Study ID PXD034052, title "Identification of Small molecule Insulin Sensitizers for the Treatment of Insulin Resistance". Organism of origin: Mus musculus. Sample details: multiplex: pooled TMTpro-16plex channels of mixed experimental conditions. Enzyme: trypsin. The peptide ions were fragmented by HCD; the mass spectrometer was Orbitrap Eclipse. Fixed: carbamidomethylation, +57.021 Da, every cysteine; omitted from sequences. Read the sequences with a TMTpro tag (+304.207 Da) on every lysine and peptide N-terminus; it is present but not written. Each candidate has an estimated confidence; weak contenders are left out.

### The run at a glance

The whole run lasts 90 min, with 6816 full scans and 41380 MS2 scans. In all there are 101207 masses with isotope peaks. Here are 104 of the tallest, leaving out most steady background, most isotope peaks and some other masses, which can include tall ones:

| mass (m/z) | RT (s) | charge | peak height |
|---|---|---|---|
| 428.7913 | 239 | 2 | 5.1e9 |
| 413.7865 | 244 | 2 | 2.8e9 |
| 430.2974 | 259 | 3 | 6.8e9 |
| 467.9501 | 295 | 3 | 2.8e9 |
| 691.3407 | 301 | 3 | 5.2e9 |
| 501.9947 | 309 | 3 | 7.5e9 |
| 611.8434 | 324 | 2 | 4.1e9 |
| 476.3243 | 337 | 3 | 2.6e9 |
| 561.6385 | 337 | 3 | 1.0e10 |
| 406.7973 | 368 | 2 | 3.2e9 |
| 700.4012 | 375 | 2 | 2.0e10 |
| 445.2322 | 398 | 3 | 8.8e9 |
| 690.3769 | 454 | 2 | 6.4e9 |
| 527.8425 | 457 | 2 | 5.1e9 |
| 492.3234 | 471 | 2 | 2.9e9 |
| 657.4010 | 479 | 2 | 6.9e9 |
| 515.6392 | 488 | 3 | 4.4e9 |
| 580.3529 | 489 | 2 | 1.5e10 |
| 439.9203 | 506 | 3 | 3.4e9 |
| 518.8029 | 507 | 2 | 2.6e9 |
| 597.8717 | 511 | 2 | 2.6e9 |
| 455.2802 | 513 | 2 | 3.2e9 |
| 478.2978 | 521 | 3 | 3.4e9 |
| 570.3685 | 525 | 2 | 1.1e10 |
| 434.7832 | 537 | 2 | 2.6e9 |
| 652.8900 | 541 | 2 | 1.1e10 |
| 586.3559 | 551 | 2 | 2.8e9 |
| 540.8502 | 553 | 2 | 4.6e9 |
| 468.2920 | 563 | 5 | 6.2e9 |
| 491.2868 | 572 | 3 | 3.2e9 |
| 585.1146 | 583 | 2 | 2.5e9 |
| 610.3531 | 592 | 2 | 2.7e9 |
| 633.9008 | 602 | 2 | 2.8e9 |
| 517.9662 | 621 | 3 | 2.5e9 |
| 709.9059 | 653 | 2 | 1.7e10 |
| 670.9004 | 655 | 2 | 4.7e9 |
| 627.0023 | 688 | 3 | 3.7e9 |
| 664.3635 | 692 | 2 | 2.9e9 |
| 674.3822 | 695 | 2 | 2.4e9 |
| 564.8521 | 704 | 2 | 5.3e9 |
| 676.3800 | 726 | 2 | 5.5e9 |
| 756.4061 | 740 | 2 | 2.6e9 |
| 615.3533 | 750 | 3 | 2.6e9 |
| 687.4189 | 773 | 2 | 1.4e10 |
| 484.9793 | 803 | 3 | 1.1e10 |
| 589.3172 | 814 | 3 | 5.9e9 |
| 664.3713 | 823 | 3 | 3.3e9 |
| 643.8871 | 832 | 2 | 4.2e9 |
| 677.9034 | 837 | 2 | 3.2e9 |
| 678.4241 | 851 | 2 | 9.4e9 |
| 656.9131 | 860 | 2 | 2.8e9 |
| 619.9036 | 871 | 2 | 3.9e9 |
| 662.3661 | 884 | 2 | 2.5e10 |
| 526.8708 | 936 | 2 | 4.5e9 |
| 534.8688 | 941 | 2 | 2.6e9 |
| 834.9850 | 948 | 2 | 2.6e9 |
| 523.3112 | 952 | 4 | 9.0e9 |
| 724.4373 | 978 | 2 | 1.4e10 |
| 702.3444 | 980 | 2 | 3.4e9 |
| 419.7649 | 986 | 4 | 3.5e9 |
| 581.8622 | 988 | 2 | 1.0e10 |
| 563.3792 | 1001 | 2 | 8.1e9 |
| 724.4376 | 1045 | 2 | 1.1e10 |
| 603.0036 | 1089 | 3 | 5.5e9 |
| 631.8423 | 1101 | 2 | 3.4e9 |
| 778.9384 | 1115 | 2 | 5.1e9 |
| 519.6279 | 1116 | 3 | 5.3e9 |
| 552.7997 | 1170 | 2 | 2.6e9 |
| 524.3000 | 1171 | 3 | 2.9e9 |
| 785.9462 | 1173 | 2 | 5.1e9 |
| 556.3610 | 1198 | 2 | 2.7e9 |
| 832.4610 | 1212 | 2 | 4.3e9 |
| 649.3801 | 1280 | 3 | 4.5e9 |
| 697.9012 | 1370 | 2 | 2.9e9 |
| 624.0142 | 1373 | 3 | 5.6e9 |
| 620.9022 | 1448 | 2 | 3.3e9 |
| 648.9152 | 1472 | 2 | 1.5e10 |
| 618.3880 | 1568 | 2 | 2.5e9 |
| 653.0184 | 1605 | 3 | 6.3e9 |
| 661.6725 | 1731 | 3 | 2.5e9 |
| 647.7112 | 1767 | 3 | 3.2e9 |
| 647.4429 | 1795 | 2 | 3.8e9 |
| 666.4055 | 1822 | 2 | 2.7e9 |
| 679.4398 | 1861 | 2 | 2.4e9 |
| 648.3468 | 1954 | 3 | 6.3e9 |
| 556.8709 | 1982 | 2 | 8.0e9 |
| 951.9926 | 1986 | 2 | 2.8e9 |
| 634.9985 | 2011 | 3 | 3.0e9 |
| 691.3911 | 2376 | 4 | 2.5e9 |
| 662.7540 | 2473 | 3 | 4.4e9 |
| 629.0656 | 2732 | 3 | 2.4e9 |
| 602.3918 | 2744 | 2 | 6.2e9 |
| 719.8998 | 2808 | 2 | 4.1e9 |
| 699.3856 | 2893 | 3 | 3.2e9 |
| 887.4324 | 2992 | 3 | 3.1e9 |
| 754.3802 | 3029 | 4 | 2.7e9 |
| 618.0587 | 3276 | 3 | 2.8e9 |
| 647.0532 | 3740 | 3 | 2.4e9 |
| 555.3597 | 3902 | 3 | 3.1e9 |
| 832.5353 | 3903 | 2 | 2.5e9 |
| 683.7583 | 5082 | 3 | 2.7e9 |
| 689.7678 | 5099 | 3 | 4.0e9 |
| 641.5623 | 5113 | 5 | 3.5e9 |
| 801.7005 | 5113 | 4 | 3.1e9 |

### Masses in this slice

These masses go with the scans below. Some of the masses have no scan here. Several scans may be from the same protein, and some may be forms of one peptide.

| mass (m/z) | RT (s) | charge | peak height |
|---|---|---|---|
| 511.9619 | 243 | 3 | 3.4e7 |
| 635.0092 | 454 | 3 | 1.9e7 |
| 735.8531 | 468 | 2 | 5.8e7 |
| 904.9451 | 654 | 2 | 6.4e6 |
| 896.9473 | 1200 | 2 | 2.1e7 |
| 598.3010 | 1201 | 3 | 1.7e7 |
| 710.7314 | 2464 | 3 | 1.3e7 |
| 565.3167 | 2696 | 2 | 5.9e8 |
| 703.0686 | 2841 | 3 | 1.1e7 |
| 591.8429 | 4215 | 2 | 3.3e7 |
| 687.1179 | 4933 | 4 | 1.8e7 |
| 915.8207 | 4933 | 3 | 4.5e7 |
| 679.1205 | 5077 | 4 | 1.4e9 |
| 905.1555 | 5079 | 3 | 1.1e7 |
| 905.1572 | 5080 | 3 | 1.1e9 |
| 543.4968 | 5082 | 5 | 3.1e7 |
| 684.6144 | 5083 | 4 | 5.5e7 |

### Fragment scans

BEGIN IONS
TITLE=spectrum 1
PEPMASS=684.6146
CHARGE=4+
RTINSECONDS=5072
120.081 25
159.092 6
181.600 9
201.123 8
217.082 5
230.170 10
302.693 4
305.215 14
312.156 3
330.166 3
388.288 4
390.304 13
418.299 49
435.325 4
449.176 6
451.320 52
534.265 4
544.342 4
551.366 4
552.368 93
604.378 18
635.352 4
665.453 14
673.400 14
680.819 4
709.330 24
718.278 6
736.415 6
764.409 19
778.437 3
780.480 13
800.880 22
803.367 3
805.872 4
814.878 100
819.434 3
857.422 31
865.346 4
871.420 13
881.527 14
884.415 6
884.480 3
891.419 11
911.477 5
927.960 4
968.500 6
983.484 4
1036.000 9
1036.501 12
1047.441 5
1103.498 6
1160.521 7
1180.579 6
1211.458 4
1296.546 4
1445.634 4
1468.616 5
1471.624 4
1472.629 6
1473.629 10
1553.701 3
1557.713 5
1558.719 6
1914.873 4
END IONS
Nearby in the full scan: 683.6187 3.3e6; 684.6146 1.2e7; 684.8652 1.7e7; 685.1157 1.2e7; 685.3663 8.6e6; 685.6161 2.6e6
Assigned peaks: nothing assigned
First choice: no reliable match

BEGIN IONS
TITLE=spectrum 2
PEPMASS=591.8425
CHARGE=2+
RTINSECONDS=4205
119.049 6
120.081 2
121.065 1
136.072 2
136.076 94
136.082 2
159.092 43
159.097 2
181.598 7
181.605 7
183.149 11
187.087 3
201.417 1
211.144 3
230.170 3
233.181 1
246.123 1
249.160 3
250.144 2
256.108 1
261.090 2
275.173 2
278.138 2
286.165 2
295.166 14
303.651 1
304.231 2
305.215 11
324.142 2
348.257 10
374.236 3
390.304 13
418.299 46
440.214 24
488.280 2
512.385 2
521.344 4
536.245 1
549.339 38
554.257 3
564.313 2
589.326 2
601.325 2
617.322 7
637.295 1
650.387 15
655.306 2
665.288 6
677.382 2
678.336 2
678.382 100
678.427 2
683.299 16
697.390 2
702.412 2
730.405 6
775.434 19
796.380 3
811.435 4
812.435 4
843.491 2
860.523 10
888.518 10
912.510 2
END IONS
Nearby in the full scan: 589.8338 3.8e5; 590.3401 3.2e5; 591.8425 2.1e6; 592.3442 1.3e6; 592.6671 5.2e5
Assigned peaks: 136.08 imm(Y), 183.15 int. PI-CO, 211.14 int. PI, 261.09 int. ME, 295.17 y2, 305.22 whole tag, 390.30 a1, 418.30 b1, 521.34 a2, 549.34 b2, 650.39 a3, 678.38 b3, 775.43 b4, 860.52 a5, 888.52 b5
First choice: LMEPIYL
How sure: 85%
Other contenders: anything else (prob. 15%)
Source protein: Elongation factor 2 (Eef2, P58252)

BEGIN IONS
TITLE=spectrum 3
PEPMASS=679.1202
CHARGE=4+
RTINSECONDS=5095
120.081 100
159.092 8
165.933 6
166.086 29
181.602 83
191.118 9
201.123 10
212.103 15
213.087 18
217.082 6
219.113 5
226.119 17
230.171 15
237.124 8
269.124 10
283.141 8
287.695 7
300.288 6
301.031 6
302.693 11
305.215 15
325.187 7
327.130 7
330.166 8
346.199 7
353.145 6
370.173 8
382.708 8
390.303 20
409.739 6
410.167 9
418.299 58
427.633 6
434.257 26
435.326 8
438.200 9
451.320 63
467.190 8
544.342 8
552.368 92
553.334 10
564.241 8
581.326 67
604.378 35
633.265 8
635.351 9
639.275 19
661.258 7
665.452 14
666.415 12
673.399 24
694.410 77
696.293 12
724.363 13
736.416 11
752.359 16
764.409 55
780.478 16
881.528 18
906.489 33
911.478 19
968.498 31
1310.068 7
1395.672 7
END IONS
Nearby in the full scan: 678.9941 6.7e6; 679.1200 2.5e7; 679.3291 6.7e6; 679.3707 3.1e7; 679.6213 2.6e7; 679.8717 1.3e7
Assigned peaks: 120.08 imm(F), 159.09 imm(W), 212.10 int. PN, 213.09 int. PD, 217.08 int. TD, 269.12 int. GPN, 305.22 whole tag, 325.19 int. PNI, 327.13 int. GPDG, 330.17 int. LTD, 370.17 int. TGPN, 390.30 a1, 418.30 b1, 451.32 y1, 552.37 y2, 604.38 b2, 665.45 y3, 736.42 a3, 764.41 b3, 780.48 y4, 881.53 y5, 911.48 b4, 968.50 b5, 1395.67 b10
First choice: IWCFGPDGTGPNILTDITK
How sure: 99%
Source protein: Elongation factor 2 (Eef2, P58252)

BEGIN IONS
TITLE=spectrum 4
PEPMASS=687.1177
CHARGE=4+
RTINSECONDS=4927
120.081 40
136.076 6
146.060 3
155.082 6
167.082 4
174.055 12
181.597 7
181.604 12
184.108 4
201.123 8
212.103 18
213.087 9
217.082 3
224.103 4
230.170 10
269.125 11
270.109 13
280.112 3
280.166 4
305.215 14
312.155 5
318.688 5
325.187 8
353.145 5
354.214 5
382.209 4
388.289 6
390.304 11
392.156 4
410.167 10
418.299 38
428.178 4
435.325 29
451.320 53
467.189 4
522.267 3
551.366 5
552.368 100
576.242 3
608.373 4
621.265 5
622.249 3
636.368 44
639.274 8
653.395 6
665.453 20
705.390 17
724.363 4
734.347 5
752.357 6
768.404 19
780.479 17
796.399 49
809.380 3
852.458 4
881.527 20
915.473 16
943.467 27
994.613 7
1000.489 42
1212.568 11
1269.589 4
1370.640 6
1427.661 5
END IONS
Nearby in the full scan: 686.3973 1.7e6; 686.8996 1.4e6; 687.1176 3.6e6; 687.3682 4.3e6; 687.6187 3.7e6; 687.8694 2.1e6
Relative to scan 3, the neutral mass is about 31.99 Da heavier. The peaks in common include that scan's b1, y1, y2, y3, y4 and y5. Shifted by that mass: that scan's b2 to 636.37, b3 to 796.40, b4 to 943.47, b5 to 1000.49, b10 to 1427.66.
Assigned peaks: 120.08 imm(F), 155.08 int. GP, 184.11 int. PN-CO, 212.10 int. PN, 213.09 int. PD, 217.08 int. TD, 269.13 int. GPN, 270.11 int. GPD, 305.22 whole tag, 325.19 int. PNI, 382.21 int. GPNI, 390.30 a1, 418.30 b1, 428.18 int. PDGTG, 451.32 y1, 552.37 y2, 608.37 a2, 636.37 b2, 665.45 y3, 768.40 a3, 780.48 y4, 796.40 b3, 881.53 y5, 915.47 a4, 943.47 b4, 994.61 y6, 1000.49 b5, 1212.57 b7, 1269.59 b8, 1370.64 b9, 1427.66 b10
First choice: IW(+31.99)CFGPDGTGPNILTDITK
How sure: 90%
Source protein: Elongation factor 2 (Eef2, P58252)

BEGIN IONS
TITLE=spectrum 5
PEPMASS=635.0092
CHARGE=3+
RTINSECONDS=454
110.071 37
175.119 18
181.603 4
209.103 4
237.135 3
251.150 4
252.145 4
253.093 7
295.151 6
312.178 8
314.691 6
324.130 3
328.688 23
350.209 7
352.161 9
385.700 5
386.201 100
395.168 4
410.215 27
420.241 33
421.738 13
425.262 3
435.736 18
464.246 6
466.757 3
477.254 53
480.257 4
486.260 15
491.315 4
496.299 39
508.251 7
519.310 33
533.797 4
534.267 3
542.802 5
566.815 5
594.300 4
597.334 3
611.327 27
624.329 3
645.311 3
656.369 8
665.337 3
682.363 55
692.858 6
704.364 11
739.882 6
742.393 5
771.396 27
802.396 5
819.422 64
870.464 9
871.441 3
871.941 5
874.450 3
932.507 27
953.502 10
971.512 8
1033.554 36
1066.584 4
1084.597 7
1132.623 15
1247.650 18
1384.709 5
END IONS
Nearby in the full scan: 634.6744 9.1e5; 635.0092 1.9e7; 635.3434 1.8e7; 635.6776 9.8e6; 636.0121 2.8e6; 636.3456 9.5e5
Assigned peaks: 110.07 imm(H), 175.12 y1, 209.10 int. HA, 237.14 int. VH, 251.15 int. LH, 253.09 int. HD, 295.15 y2-NH3, 312.18 y2, 324.13 int. HAD, 328.69 b3^2, 352.16 int. VHD, 386.20 b4^2, 395.17 int. HADA, 410.22 y7^2, 420.24 b1, 425.26 y3, 435.74 b5^2, 466.76 y8^2, 477.25 b6-H2O^2, 486.26 b6^2, 491.32 a2, 496.30 y4, 519.31 b2, 533.80 b7-H2O^2, 542.80 b7^2, 566.82 y10^2, 594.30 y5-NH3, 611.33 y5, 624.33 y11^2, 656.37 b3, 665.34 y6-NH3, 682.36 y6, 692.86 y12^2, 704.36 b10^2, 739.88 b11^2, 742.39 y13^2, 771.40 b4, 802.40 y7-NH3, 819.42 y7, 870.46 b5, 932.51 y8, 953.50 b6-H2O, 971.51 b6, 1033.55 y9, 1066.58 b7-H2O, 1084.60 b7, 1132.62 y10, 1247.65 y11, 1384.71 y12
First choice: DVHDVTLHADAIHR
How sure: 99%
Source protein: Elongation factor 2 (Eef2, P58252)

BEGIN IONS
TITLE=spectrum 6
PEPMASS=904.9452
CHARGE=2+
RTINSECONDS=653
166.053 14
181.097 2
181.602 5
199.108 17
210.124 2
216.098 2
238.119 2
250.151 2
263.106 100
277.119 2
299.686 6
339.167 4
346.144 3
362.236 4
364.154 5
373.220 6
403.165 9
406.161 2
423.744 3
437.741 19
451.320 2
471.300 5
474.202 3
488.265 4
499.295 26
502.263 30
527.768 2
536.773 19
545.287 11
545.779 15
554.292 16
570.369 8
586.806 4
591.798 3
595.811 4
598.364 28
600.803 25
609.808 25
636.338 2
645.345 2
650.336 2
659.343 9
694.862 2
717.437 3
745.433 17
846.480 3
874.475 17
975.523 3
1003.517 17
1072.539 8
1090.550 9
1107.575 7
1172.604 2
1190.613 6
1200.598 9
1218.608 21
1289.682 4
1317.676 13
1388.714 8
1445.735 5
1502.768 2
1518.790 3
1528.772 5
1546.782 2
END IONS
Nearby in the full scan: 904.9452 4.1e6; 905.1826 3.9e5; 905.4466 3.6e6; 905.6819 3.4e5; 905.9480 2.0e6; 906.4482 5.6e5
Assigned peaks: 166.05 y1, 199.11 y2-CH4SO, 216.10 int. SQ, 263.11 y2, 277.12 int. FE, 346.14 y3-H2O, 362.24 b1, 364.15 y3, 403.17 y4-H2O, 406.16 int. FEE, 471.30 a2, 474.20 y5-H2O, 499.30 b2, 536.77 b7-H2O^2, 545.78 b7^2, 570.37 a3, 598.36 b3, 600.80 b8-H2O^2, 609.81 b8^2, 650.34 b9-H2O^2, 659.34 b9^2, 694.86 b10^2, 717.44 a4, 745.43 b4, 846.48 a5, 874.48 b5, 975.52 a6, 1003.52 b6, 1072.54 b7-H2O, 1090.55 b7, 1190.61 a8, 1200.60 b8-H2O, 1218.61 b8, 1289.68 a9, 1317.68 b9, 1388.71 b10, 1445.74 b11, 1518.79 a12, 1528.77 b12-H2O, 1546.78 b12
First choice: GHVFEESQVAGTPM(+15.99)
How sure: 98%
Source protein: Elongation factor 2 (Eef2, P58252)

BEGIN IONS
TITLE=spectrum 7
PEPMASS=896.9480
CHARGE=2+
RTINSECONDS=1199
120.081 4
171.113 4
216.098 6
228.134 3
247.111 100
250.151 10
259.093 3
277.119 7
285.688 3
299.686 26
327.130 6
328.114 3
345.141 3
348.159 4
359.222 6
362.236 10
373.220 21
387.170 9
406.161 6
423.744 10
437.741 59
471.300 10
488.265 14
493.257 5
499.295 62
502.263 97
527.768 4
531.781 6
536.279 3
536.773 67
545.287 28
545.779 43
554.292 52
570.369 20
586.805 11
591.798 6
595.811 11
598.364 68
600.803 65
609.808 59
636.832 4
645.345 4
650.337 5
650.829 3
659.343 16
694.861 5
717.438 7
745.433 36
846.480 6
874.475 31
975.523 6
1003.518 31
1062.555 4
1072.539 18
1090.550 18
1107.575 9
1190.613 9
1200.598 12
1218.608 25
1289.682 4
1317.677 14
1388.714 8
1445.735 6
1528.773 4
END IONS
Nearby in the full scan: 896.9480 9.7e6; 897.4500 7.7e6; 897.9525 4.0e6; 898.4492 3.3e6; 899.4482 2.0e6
Compared with scan 6, this peptide measures about 15.99 Da lighter. Shared peaks include that scan's b7^2, b8, b8^2, b9, b9^2, b10, b10^2 and b11. Moved by the same mass: that scan's y2 to 247.11, y3 to 348.16.
Assigned peaks: 120.08 imm(F), 171.11 int. VA, 216.10 int. SQ, 228.13 int. QV, 247.11 y2, 259.09 int. EE, 277.12 int. FE, 327.13 int. ESQ-H2O, 345.14 int. ESQ, 348.16 y3, 362.24 b1, 387.17 y4-H2O, 406.16 int. FEE, 471.30 a2, 499.30 b2, 536.77 b7-H2O^2, 545.78 b7^2, 570.37 a3, 598.36 b3, 600.80 b8-H2O^2, 609.81 b8^2, 650.34 b9-H2O^2, 650.83 b9-NH3^2, 659.34 b9^2, 694.86 b10^2, 717.44 a4, 745.43 b4, 846.48 a5, 874.48 b5, 975.52 a6, 1003.52 b6, 1062.56 a7, 1072.54 b7-H2O, 1090.55 b7, 1190.61 a8, 1200.60 b8-H2O, 1218.61 b8, 1289.68 a9, 1317.68 b9, 1388.71 b10, 1445.74 b11, 1528.77 b12-H2O
First choice: GHVFEESQVAGTPM
How sure: 99%
Source protein: Elongation factor 2 (Eef2, P58252)

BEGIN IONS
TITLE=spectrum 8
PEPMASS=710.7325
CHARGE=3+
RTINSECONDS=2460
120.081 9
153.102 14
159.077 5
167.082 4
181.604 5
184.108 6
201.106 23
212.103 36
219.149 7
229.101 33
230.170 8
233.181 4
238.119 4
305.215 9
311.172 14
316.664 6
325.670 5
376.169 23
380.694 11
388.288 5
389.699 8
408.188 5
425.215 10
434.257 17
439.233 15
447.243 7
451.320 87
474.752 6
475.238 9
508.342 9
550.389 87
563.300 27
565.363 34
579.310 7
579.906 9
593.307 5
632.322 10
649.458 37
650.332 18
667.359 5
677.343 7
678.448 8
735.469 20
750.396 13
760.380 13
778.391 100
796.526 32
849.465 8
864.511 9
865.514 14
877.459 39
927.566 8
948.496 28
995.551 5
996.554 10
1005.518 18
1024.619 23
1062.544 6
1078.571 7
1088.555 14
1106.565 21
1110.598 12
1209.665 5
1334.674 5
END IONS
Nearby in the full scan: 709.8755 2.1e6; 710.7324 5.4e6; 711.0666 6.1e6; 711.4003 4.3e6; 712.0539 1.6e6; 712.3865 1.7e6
Assigned peaks: 120.08 imm(F), 159.08 int. GT, 201.11 int. PM-CO, 229.10 int. PM, 305.22 whole tag, 376.17 int. PMF, 434.26 b1, 451.32 y1, 475.24 int. PMFV, 550.39 y2, 563.30 b2, 632.32 b3-H2O, 649.46 y3, 650.33 b3, 750.40 a4, 760.38 b4-H2O, 778.39 b4, 796.53 y4, 849.47 a5, 877.46 b5, 927.57 y5, 948.50 b6, 1005.52 b7, 1024.62 y6, 1078.57 a8, 1088.56 b8-H2O, 1106.57 b8
First choice: EESQVAGTPMFVVK
How sure: 99%
Source protein: Elongation factor 2 (Eef2, P58252)

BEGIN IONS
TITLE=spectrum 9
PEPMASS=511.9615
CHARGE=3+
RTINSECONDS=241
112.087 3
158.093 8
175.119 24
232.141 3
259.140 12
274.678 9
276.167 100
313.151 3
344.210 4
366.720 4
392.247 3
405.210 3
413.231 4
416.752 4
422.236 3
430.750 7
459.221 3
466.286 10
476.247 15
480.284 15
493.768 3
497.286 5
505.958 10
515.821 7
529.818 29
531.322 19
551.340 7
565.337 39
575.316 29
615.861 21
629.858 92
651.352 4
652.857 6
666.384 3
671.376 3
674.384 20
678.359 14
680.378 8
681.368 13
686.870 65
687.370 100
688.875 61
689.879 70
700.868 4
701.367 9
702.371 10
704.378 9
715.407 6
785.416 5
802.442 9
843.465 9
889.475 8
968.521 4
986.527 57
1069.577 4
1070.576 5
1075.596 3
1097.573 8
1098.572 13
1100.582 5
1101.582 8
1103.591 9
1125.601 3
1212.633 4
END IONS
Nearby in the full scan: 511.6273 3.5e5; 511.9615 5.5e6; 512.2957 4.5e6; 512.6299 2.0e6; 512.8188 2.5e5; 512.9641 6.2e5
Assigned peaks: 112.09 imm(R-NH3), 158.09 y1-NH3, 175.12 y1, 259.14 y2-NH3, 274.68 b2^2, 276.17 y2, 313.15 int. PSQ, 366.72 b4^2, 392.25 b1, 405.21 y3, 422.24 b5-NH3^2, 430.75 b5^2, 459.22 y4-NH3, 476.25 y4, 480.28 b6^2, 493.77 y9^2, 505.96 parent-H2O^3, 529.82 b7^2, 531.32 b2-NH3, 565.34 b8^2, 575.32 y5, 629.86 b9^2, 671.38 b10-H2O^2, 674.38 y6, 680.38 b10^2, 715.41 b4-NH3, 785.42 y7-NH3, 802.44 y7, 843.47 b5-NH3, 889.48 y8, 968.52 y9-H2O, 986.53 y9, 1125.60 y10-NH3
First choice: SRPSQVVAETR
How sure: 99%
Source protein: Elongation factor 2 (Eef2, P58252)

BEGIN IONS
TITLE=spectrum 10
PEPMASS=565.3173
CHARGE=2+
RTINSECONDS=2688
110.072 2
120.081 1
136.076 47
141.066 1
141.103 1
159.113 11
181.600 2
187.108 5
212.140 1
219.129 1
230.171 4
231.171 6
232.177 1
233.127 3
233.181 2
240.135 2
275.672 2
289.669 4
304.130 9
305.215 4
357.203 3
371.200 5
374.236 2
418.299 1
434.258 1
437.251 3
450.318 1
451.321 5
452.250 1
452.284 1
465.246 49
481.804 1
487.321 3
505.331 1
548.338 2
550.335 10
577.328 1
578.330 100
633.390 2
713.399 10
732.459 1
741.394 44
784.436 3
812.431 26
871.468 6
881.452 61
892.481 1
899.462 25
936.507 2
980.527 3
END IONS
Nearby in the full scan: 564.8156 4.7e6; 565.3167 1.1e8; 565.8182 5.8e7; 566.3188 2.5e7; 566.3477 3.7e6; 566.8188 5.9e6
Assigned peaks: 136.08 imm(Y), 159.11 int. SV-CO, 187.11 int. SV, 231.17 y2, 305.22 whole tag, 437.25 a1, 465.25 b1, 550.34 a2, 578.33 b2, 713.40 a3, 741.39 b3, 784.44 a4, 812.43 b4, 871.47 a5, 881.45 b5-H2O, 899.46 b5, 980.53 b6-H2O
First choice: CLYASVL
How sure: 95%
Source protein: Elongation factor 2 (Eef2, P58252)

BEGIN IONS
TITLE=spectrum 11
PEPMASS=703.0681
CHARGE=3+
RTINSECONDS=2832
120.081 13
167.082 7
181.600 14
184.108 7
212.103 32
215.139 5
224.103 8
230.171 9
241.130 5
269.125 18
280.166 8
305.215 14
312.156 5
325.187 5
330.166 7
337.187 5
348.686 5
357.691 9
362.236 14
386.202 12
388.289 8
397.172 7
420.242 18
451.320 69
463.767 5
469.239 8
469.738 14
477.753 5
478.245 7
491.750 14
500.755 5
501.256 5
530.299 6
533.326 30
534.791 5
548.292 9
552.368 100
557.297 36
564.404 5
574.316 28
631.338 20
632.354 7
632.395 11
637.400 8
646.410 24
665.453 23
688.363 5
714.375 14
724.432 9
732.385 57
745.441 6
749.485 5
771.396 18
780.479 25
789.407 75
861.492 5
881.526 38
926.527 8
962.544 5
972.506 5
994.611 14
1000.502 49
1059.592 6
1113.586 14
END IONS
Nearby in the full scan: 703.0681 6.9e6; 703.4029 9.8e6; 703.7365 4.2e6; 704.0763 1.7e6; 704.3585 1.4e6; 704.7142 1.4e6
Against scan 3, the neutral mass is about 606.27 Da lighter. Shared peaks include scan 3's y1, y2, y3, y4 and y5. Moved by the same mass: scan 3's b5 to 362.24 (b1 here), b10 to 789.41 (b6 here).
Assigned peaks: 184.11 int. PN-CO, 212.10 int. PN, 215.14 int. LT, 269.13 int. GPN, 305.22 whole tag, 312.16 int. LTD-H2O, 325.19 int. PNI, 330.17 int. LTD, 362.24 b1, 451.32 y1, 552.37 y2, 574.32 b3, 631.34 b4, 665.45 y3, 714.38 b5-H2O, 732.39 b5, 771.40 b6-H2O, 780.48 y4, 789.41 b6, 881.53 y5, 972.51 a8, 994.61 y6, 1000.50 b8, 1113.59 b9
First choice: GPDGTGPNILTDITK
How sure: 99%
Source protein: Elongation factor 2 (Eef2, P58252)

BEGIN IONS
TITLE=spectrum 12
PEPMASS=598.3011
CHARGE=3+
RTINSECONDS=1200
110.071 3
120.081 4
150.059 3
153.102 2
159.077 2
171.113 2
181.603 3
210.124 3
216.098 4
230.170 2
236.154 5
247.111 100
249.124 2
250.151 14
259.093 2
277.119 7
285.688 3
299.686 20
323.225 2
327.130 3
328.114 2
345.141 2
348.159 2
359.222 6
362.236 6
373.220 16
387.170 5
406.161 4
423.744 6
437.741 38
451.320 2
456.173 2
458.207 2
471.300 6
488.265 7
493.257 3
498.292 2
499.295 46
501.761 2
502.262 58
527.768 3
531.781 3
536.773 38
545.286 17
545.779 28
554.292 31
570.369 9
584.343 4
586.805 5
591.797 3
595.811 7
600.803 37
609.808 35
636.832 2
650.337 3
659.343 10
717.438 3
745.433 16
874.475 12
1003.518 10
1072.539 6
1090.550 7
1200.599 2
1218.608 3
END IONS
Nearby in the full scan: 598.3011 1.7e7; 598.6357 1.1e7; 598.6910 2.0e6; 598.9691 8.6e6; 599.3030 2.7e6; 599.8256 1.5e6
Same neutral mass as scan 7, at another charge and at about the same time. Shared peaks include that scan's b6, b7, b7^2, b8, b8^2, b9^2, y2 and y3.
Assigned peaks: 110.07 imm(H), 120.08 imm(F), 150.06 y1, 159.08 int. GT, 171.11 int. VA, 216.10 int. SQ, 247.11 y2, 249.12 int. FE-CO, 250.15 b2^2, 259.09 int. EE, 277.12 int. FE, 299.69 b3^2, 327.13 int. ESQ-H2O, 345.14 int. ESQ, 348.16 y3, 362.24 b1, 373.22 b4^2, 387.17 y4-H2O, 406.16 int. FEE, 437.74 b5^2, 458.21 y5-H2O, 471.30 a2, 493.26 b6-H2O^2, 499.30 b2, 502.26 b6^2, 536.77 b7-H2O^2, 545.78 b7^2, 570.37 a3, 600.80 b8-H2O^2, 609.81 b8^2, 650.34 b9-H2O^2, 659.34 b9^2, 717.44 a4, 745.43 b4, 874.48 b5, 1003.52 b6, 1072.54 b7-H2O, 1090.55 b7, 1200.60 b8-H2O, 1218.61 b8
First choice: GHVFEESQVAGTPM
How sure: 99%
Source protein: Elongation factor 2 (Eef2, P58252)

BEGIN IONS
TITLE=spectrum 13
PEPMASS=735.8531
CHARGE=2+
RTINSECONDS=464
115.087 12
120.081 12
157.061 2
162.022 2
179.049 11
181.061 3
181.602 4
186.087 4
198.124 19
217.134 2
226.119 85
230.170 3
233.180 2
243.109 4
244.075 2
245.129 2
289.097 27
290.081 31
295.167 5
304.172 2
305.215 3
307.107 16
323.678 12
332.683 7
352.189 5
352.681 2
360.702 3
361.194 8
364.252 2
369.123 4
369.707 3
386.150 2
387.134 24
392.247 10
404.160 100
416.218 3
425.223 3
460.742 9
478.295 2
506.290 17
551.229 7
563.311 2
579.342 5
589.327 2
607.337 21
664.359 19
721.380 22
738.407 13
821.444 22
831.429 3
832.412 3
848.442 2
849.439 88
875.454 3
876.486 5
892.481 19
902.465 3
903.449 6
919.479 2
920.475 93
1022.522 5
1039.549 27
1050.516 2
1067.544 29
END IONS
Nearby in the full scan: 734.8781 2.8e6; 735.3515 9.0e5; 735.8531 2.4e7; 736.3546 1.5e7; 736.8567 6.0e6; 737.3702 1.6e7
Assigned peaks: 120.08 imm(F), 179.05 y1, 186.09 int. GQ, 198.12 int. PQ-CO, 217.13 int. FP-CO, 226.12 int. PQ, 243.11 int. GGQ, 245.13 int. FP, 289.10 y2-H2O, 290.08 y2-NH3, 305.22 whole tag, 307.11 y2, 364.25 a1, 386.15 y3-H2O, 387.13 y3-NH3, 392.25 b1, 404.16 y3, 478.30 a2, 506.29 b2, 551.23 y4, 579.34 a3, 589.33 b3-H2O, 607.34 b3, 664.36 b4, 721.38 b5, 821.44 a6, 831.43 b6-H2O, 832.41 b6-NH3, 849.44 b6, 892.48 a7, 902.47 b7-H2O, 903.45 b7-NH3, 920.48 b7, 1039.55 a8, 1050.52 b8-NH3, 1067.54 b8
First choice: SNTGGQAFPQC
How sure: 99%
Source protein: Elongation factor 2 (Eef2, P58252)

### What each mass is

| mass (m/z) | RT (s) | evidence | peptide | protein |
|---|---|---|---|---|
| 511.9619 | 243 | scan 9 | SRPSQVVAETR | Eef2 |
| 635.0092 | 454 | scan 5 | DVHDVTLHADAIHR | Eef2 |
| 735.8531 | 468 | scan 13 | SNTGGQAFPQC | Eef2 |
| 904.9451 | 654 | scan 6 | GHVFEESQVAGTPM(+15.99) | Eef2 |
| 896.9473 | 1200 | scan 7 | GHVFEESQVAGTPM | Eef2 |
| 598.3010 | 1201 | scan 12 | GHVFEESQVAGTPM | Eef2 |
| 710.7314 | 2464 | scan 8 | EESQVAGTPMFVVK | Eef2 |
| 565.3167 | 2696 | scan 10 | CLYASVL | Eef2 |
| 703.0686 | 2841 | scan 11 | GPDGTGPNILTDITK | Eef2 |
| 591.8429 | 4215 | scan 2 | LMEPIYL | Eef2 |
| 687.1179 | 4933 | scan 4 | IW(+31.99)CFGPDGTGPNILTDITK | Eef2 |
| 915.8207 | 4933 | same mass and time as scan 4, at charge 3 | IW(+31.99)CFGPDGTGPNILTDITK | Eef2 |
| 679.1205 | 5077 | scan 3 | IWCFGPDGTGPNILTDITK | Eef2 |
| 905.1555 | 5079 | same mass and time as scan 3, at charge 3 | IWCFGPDGTGPNILTDITK | Eef2 |
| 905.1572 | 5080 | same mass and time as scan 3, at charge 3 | IWCFGPDGTGPNILTDITK | Eef2 |
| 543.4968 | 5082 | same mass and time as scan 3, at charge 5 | IWCFGPDGTGPNILTDITK | Eef2 |
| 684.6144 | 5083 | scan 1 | no label | - |

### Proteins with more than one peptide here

- Scans 2, 3, 4, 5, 6, 7, 8, 9, 10, 11, 12 and 13: 9 peptides of Elongation factor 2 (Eef2, P58252). These scans cover residues 649-667, 703-716, 728-734, 740-746, 768-785, 802-812 and 829-839 of its 858 residues.